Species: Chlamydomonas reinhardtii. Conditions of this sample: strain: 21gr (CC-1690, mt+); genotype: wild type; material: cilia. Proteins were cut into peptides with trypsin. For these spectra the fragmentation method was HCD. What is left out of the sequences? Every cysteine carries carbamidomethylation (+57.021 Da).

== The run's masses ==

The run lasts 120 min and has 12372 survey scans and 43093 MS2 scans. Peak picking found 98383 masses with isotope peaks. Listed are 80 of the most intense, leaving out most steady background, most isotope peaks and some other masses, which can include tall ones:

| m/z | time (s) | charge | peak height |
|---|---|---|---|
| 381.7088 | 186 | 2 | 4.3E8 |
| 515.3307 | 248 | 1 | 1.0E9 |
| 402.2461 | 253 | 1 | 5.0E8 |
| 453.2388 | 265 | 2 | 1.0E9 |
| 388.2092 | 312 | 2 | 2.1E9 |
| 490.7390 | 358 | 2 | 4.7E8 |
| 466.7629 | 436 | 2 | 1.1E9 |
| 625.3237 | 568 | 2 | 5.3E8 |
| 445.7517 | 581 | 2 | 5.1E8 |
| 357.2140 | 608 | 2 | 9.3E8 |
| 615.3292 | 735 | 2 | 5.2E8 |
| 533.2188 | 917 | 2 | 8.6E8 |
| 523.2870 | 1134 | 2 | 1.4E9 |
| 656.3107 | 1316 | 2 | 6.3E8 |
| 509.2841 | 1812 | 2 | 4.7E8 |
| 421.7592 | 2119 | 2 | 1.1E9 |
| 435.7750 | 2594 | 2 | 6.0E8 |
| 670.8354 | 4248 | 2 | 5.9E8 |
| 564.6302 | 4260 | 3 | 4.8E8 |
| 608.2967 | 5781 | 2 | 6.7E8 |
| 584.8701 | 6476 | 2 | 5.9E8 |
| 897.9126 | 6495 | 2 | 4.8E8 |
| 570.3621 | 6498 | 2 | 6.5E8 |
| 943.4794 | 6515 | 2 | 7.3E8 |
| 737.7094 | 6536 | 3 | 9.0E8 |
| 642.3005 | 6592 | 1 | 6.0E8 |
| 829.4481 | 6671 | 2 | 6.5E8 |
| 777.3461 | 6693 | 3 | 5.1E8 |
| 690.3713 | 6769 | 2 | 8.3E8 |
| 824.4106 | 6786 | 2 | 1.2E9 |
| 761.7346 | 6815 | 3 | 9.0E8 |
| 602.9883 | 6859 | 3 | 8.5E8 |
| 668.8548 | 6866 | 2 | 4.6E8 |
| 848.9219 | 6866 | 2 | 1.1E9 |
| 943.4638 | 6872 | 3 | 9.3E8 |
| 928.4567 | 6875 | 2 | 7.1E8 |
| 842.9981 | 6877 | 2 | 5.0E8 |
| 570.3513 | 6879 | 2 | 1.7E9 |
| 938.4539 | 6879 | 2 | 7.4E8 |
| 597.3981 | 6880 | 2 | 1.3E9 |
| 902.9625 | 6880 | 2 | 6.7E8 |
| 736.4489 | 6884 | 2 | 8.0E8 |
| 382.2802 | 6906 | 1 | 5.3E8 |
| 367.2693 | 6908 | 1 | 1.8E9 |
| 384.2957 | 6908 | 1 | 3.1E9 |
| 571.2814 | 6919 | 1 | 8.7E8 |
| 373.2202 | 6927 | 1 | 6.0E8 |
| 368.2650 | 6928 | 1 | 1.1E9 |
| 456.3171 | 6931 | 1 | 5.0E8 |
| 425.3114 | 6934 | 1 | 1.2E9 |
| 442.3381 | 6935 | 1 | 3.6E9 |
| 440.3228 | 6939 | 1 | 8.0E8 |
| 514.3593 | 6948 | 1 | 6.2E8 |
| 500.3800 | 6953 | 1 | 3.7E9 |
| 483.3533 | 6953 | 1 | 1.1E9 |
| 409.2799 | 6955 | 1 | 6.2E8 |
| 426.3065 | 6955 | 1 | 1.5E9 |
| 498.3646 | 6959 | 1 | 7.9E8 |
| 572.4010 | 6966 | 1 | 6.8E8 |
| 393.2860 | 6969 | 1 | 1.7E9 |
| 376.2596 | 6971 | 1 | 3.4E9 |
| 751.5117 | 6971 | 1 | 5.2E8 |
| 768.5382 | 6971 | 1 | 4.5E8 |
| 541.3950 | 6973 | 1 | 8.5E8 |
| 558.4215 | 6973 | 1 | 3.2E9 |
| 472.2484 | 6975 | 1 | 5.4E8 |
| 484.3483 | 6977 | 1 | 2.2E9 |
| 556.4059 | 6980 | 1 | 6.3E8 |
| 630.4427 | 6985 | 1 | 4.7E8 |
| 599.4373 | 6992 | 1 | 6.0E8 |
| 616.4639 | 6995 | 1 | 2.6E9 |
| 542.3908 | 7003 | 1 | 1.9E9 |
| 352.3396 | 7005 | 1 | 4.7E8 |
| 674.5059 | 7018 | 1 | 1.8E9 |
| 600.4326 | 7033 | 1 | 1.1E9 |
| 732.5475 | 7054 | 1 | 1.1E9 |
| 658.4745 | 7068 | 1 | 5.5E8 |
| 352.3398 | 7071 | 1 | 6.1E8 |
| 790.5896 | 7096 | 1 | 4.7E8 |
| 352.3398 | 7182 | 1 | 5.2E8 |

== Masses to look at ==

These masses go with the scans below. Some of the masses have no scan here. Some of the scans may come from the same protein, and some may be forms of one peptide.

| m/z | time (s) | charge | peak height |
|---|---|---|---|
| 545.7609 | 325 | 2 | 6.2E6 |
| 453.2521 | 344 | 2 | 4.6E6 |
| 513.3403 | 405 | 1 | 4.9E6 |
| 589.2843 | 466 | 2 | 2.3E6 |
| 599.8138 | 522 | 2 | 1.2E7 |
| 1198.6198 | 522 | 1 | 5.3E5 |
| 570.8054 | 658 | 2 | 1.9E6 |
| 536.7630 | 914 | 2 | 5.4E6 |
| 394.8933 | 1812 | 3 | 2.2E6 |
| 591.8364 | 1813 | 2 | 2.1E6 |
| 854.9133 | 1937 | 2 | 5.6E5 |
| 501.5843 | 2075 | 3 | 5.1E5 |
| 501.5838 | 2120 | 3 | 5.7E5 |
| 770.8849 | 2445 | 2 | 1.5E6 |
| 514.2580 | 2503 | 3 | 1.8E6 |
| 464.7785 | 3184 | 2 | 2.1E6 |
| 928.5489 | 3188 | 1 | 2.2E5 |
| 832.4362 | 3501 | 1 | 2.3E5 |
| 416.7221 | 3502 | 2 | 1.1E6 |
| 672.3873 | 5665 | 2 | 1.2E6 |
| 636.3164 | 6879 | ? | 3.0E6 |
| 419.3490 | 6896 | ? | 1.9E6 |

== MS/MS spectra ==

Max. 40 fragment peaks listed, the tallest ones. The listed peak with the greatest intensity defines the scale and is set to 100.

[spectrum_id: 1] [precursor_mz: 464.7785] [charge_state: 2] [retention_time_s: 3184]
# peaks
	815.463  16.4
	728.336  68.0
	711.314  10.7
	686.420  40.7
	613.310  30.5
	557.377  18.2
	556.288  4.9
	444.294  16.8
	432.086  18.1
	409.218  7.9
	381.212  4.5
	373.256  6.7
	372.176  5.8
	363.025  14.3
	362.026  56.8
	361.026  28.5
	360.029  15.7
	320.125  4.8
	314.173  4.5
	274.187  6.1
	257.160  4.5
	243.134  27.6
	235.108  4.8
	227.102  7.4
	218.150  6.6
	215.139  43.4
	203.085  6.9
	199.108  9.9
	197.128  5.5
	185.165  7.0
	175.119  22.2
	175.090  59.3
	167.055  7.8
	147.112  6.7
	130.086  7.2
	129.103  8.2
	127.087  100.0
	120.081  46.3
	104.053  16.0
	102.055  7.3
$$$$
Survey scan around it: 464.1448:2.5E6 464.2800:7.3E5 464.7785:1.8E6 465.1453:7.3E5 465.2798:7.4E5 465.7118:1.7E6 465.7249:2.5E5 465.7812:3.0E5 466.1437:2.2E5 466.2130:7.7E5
Putative IDs:
#1 LEELAVVR (very strong, 99%)
Annotated peaks: 102.055 [E immonium], 175.119 [y1], 215.139 [a2], 243.134 [b2], 257.160 [y2-NH3], 274.187 [y2], 314.173 [internal-ELA], 372.176 [b3], 373.256 [y3], 444.294 [y4], 557.377 [y5], 686.420 [y6], 815.463 [y7]

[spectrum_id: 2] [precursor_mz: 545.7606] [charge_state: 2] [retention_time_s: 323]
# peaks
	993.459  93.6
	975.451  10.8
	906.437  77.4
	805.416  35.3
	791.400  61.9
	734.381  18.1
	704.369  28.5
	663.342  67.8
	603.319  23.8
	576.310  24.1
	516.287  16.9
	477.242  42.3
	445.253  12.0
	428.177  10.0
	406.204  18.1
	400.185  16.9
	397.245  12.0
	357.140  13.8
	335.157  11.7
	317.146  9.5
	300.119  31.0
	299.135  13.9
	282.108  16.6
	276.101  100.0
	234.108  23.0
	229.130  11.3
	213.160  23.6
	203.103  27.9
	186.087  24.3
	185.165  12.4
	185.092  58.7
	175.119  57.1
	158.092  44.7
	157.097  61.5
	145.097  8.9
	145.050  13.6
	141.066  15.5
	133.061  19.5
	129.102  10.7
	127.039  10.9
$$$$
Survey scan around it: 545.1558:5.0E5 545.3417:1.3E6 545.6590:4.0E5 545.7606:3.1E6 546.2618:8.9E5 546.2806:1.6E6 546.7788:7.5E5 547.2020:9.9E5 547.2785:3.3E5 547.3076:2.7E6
Putative IDs:
#1 PSDGASVAGSSR (very strong, 99%)
Annotated peaks: 157.097 [a2], 158.092 [y1-NH3], 175.119 [y1], 185.092 [b2], 282.108 [b3-H2O], 300.119 [b3], 357.140 [b4], 400.185 [a5], 406.204 [y4], 428.177 [b5], 477.242 [y5], 576.310 [y6], 663.342 [y7], 734.381 [y8], 791.400 [y9], 975.451 [y11-H2O], 993.459 [y11]

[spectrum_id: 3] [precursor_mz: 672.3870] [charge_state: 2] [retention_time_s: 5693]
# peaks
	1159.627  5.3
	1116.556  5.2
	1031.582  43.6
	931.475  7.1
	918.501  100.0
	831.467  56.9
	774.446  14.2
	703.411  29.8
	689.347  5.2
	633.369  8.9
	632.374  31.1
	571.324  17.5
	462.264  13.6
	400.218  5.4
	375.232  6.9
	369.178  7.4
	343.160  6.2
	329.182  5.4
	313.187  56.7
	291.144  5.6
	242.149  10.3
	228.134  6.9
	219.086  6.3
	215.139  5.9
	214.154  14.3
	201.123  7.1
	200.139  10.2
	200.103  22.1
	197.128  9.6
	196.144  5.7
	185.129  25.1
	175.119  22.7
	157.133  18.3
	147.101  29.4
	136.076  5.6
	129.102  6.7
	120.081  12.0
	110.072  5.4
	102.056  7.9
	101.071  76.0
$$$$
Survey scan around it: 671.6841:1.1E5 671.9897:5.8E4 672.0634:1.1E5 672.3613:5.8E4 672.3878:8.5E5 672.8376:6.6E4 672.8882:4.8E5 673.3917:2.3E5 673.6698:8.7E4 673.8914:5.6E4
Putative IDs:
#1 LAQLSGAAGLSSLR (very strong, 99%)
Annotated peaks: 101.071 [Q immonium], 157.133 [a2], 175.119 [y1], 185.129 [b2], 200.103 [internal-AQ], 201.123 [internal-LS], 214.154 [internal-QL-CO], 242.149 [internal-QL], 313.187 [b3], 329.182 [internal-QLS], 375.232 [y3], 400.218 [internal-AQLS], 462.264 [y4], 571.324 [y12-H2O(2+)], 632.374 [y6], 703.411 [y7], 774.446 [y8], 831.467 [y9], 918.501 [y10], 1031.582 [y11], 1159.627 [y12]

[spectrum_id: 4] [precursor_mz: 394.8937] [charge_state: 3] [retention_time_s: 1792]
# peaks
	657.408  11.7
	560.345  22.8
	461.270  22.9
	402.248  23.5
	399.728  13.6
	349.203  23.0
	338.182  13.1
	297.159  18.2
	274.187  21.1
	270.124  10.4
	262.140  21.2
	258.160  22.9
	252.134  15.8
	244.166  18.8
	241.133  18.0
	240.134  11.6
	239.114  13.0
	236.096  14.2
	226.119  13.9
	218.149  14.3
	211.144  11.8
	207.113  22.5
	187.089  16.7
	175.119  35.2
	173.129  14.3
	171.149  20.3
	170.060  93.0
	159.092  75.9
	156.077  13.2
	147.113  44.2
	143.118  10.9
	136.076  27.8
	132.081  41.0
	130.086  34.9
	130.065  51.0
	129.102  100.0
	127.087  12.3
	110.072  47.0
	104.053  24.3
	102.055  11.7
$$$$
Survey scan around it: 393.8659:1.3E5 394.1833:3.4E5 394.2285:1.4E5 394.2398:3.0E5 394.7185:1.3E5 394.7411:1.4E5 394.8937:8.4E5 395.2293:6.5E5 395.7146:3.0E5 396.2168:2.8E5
Putative IDs:
#1 WVVTHVAATAK (very strong, 99%)
Annotated peaks: 110.072 [H immonium], 129.102 [y1-H2O], 130.086 [y1-NH3], 147.113 [y1], 159.092 [W immonium], 218.149 [y2], 258.160 [a2], 338.182 [internal-VTH], 349.203 [y7(2+)], 399.728 [y8(2+)], 461.270 [y5], 560.345 [y6]

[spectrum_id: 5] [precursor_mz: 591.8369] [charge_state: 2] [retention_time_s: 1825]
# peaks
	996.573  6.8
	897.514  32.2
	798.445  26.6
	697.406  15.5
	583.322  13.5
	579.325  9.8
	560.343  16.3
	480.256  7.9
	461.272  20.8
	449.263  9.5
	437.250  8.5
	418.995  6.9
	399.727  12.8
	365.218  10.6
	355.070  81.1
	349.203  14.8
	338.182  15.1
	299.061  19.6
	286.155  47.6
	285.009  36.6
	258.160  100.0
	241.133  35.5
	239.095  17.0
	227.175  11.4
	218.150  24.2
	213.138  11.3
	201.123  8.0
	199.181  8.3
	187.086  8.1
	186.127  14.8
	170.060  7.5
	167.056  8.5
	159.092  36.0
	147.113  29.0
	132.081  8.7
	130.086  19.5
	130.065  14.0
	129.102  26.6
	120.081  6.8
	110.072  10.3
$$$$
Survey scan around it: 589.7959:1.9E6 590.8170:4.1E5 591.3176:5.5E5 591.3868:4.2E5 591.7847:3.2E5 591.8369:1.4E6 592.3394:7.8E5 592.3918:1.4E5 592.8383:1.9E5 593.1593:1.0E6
Same neutral mass as scan 4, at another charge. Shared peaks include scan 4's y1, y2, y5, y6, y7(2+) and y8(2+).
Putative IDs:
#1 WVVTHVAATAK (very strong, 99%)
Annotated peaks: 110.072 [H immonium], 129.102 [y1-H2O], 130.086 [y1-NH3], 147.113 [y1], 159.092 [W immonium], 201.123 [y2-NH3], 218.150 [y2], 258.160 [a2], 286.155 [b2], 338.182 [internal-VTH], 349.203 [y7(2+)], 399.727 [y8(2+)], 437.250 [internal-VVTH], 449.263 [y9(2+)], 461.272 [y5], 560.343 [y6], 583.322 [precursor-NH3(2+)], 697.406 [y7], 798.445 [y8], 897.514 [y9]

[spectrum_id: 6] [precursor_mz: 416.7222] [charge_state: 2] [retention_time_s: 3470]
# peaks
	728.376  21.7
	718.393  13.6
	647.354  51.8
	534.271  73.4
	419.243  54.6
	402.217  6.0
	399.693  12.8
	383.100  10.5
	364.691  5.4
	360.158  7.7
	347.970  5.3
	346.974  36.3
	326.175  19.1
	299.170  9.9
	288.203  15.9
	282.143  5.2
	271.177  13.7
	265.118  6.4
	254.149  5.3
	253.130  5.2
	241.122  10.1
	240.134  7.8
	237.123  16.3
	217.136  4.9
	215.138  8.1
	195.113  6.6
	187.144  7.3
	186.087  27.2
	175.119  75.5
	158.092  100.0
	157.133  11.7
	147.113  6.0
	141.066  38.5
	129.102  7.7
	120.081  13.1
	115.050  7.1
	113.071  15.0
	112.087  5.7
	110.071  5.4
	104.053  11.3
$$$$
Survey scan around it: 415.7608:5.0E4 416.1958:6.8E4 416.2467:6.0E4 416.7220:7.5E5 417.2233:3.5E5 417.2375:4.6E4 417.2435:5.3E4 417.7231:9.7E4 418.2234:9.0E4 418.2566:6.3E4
Putative IDs:
#1 NALDMLR (very strong, 99%)
Annotated peaks: 104.053 [M immonium], 112.087 [R-NH3 immonium], 158.092 [a2], 175.119 [y1], 186.087 [b2], 271.177 [a3], 282.143 [b3-NH3], 288.203 [y2], 299.170 [b3], 360.158 [internal-LDM], 402.217 [y3-NH3], 419.243 [y3], 534.271 [y4], 647.354 [y5], 718.393 [y6]

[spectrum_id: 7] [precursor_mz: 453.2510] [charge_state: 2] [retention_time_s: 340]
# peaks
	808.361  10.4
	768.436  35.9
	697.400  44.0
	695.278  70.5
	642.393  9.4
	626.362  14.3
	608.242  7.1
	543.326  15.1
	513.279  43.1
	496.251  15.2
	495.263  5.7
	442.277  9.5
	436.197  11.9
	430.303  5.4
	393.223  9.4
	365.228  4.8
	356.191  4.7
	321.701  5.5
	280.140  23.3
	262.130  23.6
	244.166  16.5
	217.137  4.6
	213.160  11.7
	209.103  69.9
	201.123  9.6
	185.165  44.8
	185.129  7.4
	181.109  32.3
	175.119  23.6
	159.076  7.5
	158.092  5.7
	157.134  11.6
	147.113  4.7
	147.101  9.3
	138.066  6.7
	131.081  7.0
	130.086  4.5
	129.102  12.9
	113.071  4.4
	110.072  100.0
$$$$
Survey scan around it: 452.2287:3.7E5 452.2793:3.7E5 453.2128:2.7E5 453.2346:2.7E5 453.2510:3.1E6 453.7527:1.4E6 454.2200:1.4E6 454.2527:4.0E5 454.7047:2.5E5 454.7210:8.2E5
Putative IDs:
#1 HAALPPGSR (very strong, 99%)
Annotated peaks: 110.072 [H immonium], 157.134 [internal-AL-CO], 158.092 [y1-NH3], 175.119 [y1], 181.109 [a2], 185.129 [internal-AL], 209.103 [b2], 262.130 [b3-H2O], 280.140 [b3], 365.228 [a4], 393.223 [b4], 495.263 [y5-H2O], 496.251 [y5-NH3], 513.279 [y5], 626.362 [y6], 697.400 [y7], 768.436 [y8]
Further peaks fit a co-eluting peptide: VLSGDCTR, 2+, precursor 454.22. Ions: 213.160 [b2], 436.197 [y3], 608.242 [y5], 695.278 [y6], 808.361 [y7]

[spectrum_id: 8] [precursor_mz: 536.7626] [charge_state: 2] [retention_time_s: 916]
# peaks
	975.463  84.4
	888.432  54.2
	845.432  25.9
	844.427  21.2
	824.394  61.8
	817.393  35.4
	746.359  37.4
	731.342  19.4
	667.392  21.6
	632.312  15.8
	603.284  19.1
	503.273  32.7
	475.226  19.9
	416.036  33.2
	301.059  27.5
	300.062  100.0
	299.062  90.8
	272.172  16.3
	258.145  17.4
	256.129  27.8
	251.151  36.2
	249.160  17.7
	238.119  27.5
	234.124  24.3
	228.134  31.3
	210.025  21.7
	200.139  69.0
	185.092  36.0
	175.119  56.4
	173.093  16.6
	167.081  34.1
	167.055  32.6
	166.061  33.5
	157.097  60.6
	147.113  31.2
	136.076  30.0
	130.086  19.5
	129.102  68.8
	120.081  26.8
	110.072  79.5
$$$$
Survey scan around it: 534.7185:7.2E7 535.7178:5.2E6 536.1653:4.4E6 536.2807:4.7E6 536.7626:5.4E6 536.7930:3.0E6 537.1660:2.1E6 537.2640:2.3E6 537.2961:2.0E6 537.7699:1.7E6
Putative IDs:
#1 PSAANEAAWR (very strong, 99%)
Annotated peaks: 157.097 [a2], 167.081 [b2-H2O], 175.119 [y1], 185.092 [b2], 228.134 [a3], 238.119 [b3-H2O], 256.129 [b3], 503.273 [y4], 632.312 [y5], 746.359 [y6], 817.393 [y7], 888.432 [y8], 975.463 [y9]

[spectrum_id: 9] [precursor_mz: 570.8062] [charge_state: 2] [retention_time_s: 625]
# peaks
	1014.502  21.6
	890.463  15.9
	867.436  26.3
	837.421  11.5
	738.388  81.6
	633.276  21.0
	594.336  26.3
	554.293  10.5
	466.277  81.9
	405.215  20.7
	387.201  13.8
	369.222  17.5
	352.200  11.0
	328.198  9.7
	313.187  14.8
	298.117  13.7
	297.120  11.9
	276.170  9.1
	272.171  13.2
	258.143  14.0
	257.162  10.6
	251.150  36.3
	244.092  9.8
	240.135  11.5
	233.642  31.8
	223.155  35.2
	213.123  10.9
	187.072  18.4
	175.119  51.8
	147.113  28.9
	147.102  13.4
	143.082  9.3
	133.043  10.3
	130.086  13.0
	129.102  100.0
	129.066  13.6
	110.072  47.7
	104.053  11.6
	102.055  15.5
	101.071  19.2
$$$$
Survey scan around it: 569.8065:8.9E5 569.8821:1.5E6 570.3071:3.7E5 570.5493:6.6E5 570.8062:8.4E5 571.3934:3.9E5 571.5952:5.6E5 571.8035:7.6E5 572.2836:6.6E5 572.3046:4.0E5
Putative IDs:
#1 HLTAVDVSGNK (strong, 90%)
Annotated peaks: 110.072 [H immonium], 129.102 [y1-H2O], 130.086 [y1-NH3], 147.113 [y1], 223.155 [a2], 251.150 [b2], 352.200 [b3], 387.201 [y4-H2O], 405.215 [y4], 890.463 [y9]

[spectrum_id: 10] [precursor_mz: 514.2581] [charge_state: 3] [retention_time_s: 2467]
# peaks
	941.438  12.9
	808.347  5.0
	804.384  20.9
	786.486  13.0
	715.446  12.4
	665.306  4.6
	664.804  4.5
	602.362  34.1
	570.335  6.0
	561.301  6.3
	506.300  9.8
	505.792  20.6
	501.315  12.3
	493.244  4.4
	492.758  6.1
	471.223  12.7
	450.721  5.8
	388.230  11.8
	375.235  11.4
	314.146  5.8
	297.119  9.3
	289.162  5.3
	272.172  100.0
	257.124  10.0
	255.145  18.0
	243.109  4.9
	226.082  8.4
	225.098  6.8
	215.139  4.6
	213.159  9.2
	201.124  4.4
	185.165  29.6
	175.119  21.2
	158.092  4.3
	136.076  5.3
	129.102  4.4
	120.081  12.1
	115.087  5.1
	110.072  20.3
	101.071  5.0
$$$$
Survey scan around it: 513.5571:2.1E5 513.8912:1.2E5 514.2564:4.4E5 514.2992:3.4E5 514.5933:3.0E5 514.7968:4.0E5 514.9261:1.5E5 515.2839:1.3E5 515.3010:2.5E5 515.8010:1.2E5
Putative IDs:
#1 VLAANMHGADADSLR (strong, 90%)
Annotated peaks: 110.072 [H immonium], 158.092 [y1-NH3], 175.119 [y1], 185.165 [a2], 213.159 [b2], 257.124 [internal-AAN], 375.235 [y3], 471.223 [y9(2+)], 561.301 [y5], 664.804 [y13(2+)], 665.306 [y13(2+) 13C], 804.384 [y8], 941.438 [y9]
Further peaks fit a co-eluting peptide: QNALTLVNR, 2+, precursor 514.80. Ions: 243.109 [b2], 289.162 [y2], 314.146 [b3], 388.230 [y3], 501.315 [y4], 602.362 [y5], 715.446 [y6], 786.486 [y7]

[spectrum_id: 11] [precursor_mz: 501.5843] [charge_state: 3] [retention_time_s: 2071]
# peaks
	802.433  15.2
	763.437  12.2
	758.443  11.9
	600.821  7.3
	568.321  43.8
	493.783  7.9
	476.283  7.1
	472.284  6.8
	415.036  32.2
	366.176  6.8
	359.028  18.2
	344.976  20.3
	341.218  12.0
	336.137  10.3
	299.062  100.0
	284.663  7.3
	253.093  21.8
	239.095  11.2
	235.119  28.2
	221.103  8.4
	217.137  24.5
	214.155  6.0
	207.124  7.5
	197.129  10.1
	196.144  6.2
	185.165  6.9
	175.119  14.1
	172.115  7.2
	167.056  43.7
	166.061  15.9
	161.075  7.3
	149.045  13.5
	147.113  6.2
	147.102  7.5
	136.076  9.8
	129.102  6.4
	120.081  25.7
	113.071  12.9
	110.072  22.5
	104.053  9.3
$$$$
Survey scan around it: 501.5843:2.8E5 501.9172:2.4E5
Putative IDs:
#1 GMFLHDPHPQAPR (strong, 90%)
Annotated peaks: 104.053 [M immonium], 110.072 [H immonium], 120.081 [F immonium], 161.075 [a2], 175.119 [y1], 284.663 [y5(2+)], 336.137 [b3], 366.176 [internal-LHD], 568.321 [y5], 802.433 [y7]

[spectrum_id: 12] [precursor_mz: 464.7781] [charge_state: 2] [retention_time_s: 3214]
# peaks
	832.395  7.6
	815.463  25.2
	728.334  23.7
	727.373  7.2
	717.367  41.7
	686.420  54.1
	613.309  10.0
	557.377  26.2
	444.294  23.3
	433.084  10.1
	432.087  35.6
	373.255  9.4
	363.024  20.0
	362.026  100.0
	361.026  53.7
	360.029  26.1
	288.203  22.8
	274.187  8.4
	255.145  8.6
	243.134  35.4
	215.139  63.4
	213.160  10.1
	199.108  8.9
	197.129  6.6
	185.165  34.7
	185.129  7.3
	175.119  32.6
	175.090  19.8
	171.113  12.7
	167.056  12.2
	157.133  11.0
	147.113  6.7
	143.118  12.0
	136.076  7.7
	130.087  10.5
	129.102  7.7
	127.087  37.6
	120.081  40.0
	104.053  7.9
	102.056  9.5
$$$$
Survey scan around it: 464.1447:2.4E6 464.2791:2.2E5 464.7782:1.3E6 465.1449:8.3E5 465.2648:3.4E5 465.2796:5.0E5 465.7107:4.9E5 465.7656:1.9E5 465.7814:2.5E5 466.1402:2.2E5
Same precursor as scan 1. Recurring here: scan 1's b2, y1, y2, y3, y4, y5, y6 and y7.
Putative IDs:
#1 LEELAVVR (very strong, 99%)
Annotated peaks: 102.056 [E immonium], 175.119 [y1], 215.139 [a2], 243.134 [b2], 274.187 [y2], 373.255 [y3], 444.294 [y4], 557.377 [y5], 686.420 [y6], 815.463 [y7]

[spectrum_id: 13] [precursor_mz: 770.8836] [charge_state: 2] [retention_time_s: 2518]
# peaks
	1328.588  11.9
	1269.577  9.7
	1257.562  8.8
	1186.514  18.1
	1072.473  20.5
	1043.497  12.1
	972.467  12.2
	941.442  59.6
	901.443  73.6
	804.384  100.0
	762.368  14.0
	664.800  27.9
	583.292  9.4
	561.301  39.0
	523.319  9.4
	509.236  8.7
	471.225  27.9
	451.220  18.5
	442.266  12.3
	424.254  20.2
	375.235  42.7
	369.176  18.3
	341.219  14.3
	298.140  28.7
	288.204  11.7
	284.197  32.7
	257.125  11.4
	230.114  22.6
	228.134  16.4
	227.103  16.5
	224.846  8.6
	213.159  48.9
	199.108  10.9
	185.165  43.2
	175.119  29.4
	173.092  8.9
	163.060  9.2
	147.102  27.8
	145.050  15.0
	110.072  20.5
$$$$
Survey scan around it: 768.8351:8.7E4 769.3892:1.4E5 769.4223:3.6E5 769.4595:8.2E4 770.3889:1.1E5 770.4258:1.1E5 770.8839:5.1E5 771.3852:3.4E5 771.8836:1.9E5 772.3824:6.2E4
Same neutral mass as scan 10, in a different charge state. Shared peaks include scan 10's b2, y1, y3, y5, y8, y9, y9(2+) and y13(2+).
Putative IDs:
#1 VLAANMHGADADSLR (very strong, 99%)
Annotated peaks: 110.072 [H immonium], 175.119 [y1], 185.165 [a2], 213.159 [b2], 257.125 [internal-AAN], 284.197 [b3], 288.204 [y2], 375.235 [y3], 471.225 [y9(2+)], 561.301 [y5], 583.292 [b6-NH3], 664.800 [y13(2+)], 762.368 [precursor-NH3(2+)], 804.384 [y8], 941.442 [y9], 1072.473 [y10], 1186.514 [y11], 1257.562 [y12], 1328.588 [y13]

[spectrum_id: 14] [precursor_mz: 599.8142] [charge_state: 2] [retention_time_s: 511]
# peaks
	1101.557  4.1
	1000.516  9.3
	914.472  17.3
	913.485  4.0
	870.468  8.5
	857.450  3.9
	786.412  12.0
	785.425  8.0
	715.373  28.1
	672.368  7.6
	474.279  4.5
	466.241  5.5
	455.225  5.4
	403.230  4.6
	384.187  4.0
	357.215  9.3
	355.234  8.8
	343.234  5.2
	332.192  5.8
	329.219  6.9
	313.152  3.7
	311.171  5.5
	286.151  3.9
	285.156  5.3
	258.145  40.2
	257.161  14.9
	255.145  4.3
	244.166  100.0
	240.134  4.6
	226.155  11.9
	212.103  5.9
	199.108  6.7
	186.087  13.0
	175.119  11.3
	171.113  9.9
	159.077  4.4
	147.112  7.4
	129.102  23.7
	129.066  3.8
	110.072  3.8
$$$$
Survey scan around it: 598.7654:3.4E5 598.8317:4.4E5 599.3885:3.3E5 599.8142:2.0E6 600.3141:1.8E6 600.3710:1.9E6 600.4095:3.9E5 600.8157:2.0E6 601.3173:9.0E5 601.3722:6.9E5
Putative IDs:
#1 GAGVGAAPSGAAAGGK (very strong, 99%)
Annotated peaks: 129.066 [b2], 129.102 [y1-H2O], 147.112 [y1], 186.087 [b3], 240.134 [internal-AAP], 257.161 [a4], 285.156 [b4], 313.152 [internal-APSG], 332.192 [y4], 384.187 [internal-PSGAA], 403.230 [y5], 455.225 [internal-PSGAAA], 466.241 [b7-H2O], 715.373 [y9], 786.412 [y10], 857.450 [y11], 914.472 [y12]

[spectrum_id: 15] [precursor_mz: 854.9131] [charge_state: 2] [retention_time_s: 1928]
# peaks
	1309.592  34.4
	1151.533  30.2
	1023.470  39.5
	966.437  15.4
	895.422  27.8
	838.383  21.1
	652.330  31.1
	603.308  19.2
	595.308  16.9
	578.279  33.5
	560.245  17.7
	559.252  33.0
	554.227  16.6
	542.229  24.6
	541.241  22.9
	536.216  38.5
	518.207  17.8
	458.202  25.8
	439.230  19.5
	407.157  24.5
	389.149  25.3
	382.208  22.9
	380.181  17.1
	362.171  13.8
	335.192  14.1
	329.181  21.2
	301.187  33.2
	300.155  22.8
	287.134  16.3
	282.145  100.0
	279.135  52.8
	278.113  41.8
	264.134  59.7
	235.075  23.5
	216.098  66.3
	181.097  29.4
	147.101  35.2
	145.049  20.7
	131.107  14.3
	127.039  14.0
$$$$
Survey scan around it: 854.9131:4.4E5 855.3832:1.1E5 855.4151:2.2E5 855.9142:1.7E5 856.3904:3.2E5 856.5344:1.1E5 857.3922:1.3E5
Putative IDs:
#1 TGGLAGTGAGAGGEGPYTSK (very strong, 99%)
Annotated peaks: 216.098 [b3], 287.134 [internal-AGTG], 301.187 [a4], 329.181 [b4], 335.192 [y3], 362.171 [internal-PYT], 382.208 [b5-H2O], 439.230 [b6-H2O], 578.279 [y5-NH3], 595.308 [y5], 652.330 [y6], 838.383 [y8], 895.422 [y9], 966.437 [y10], 1023.470 [y11], 1151.533 [y13], 1309.592 [y15]

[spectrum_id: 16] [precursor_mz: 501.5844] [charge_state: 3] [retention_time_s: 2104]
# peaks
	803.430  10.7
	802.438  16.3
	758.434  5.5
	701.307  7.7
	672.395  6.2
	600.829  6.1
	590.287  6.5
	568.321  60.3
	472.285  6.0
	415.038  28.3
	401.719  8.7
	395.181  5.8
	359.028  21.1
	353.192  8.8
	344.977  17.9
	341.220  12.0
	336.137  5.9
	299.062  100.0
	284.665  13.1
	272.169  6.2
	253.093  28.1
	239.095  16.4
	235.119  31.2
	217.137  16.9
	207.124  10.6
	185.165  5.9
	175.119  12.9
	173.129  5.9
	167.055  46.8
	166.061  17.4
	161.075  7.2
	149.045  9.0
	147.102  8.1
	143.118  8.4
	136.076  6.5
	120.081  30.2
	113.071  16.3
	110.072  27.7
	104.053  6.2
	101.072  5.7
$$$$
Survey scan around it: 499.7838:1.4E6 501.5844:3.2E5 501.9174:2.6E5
The same precursor as scan 11. Recurring here: that scan's b3, y1, y5, y5(2+) and y7.
Putative IDs:
#1 GMFLHDPHPQAPR (very strong, 99%)
Annotated peaks: 101.072 [Q immonium], 104.053 [M immonium], 110.072 [H immonium], 120.081 [F immonium], 161.075 [a2], 175.119 [y1], 272.169 [y2], 284.665 [y5(2+)], 336.137 [b3], 353.192 [y6(2+)], 401.719 [y7(2+)], 568.321 [y5], 701.307 [b6], 802.438 [y7]

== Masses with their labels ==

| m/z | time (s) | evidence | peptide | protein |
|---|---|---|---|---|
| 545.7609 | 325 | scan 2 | PSDGASVAGSSR | EF-hand domain-containing protein (A0A2K3CXT1) |
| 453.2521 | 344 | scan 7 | HAALPPGSR | EF-hand domain-containing protein (A0A2K3CXT1) |
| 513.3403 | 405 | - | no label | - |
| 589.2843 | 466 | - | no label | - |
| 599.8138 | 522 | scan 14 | GAGVGAAPSGAAAGGK | EF-hand domain-containing protein (A0A2K3CXT1) |
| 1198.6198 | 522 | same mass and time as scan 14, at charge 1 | GAGVGAAPSGAAAGGK | EF-hand domain-containing protein (A0A2K3CXT1) |
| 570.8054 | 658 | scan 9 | HLTAVDVSGNK | EF-hand domain-containing protein (A0A2K3CXT1) |
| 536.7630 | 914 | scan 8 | PSAANEAAWR | EF-hand domain-containing protein (A0A2K3CXT1) |
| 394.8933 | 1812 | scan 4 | WVVTHVAATAK | EF-hand domain-containing protein (A0A2K3CXT1) |
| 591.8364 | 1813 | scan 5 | WVVTHVAATAK | EF-hand domain-containing protein (A0A2K3CXT1) |
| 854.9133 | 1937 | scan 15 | TGGLAGTGAGAGGEGPYTSK | Flagellar associated protein (A0A2K3DN67) |
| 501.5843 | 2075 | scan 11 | GMFLHDPHPQAPR | Flagellar associated protein (A0A2K3DN67) |
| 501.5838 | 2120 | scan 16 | GMFLHDPHPQAPR | Flagellar associated protein (A0A2K3DN67) |
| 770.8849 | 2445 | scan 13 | VLAANMHGADADSLR | EF-hand domain-containing protein (A0A2K3CXT1) |
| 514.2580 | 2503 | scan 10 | VLAANMHGADADSLR | EF-hand domain-containing protein (A0A2K3CXT1) |
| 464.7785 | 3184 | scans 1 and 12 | LEELAVVR | EF-hand domain-containing protein (A0A2K3CXT1) |
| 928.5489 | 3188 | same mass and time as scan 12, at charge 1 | LEELAVVR | EF-hand domain-containing protein (A0A2K3CXT1) |
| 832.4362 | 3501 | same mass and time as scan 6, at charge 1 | NALDMLR | EF-hand domain-containing protein (A0A2K3CXT1) |
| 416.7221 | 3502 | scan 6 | NALDMLR | EF-hand domain-containing protein (A0A2K3CXT1) |
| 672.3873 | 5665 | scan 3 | LAQLSGAAGLSSLR | EF-hand domain-containing protein (A0A2K3CXT1) |
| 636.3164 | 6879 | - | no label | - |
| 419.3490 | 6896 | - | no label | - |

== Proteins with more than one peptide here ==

- Scans 1, 2, 3, 4, 5, 6, 7, 8, 9, 10, 12, 13 and 14: 10 peptides of EF-hand domain-containing protein (CHLRE_14g618750v5, A0A2K3CXT1). These scans cover residues 2-13, 113-123, 151-157, 242-255, 267-274, 320-334, 455-480, 493-503 and 593-601 of its 1138 residues.
- Scans 11, 15 and 16: 2 peptides of Flagellar associated protein (CHLRE_06g268650v5, A0A2K3DN67). These scans cover residues 222-234 and 320-339 of its 401 residues.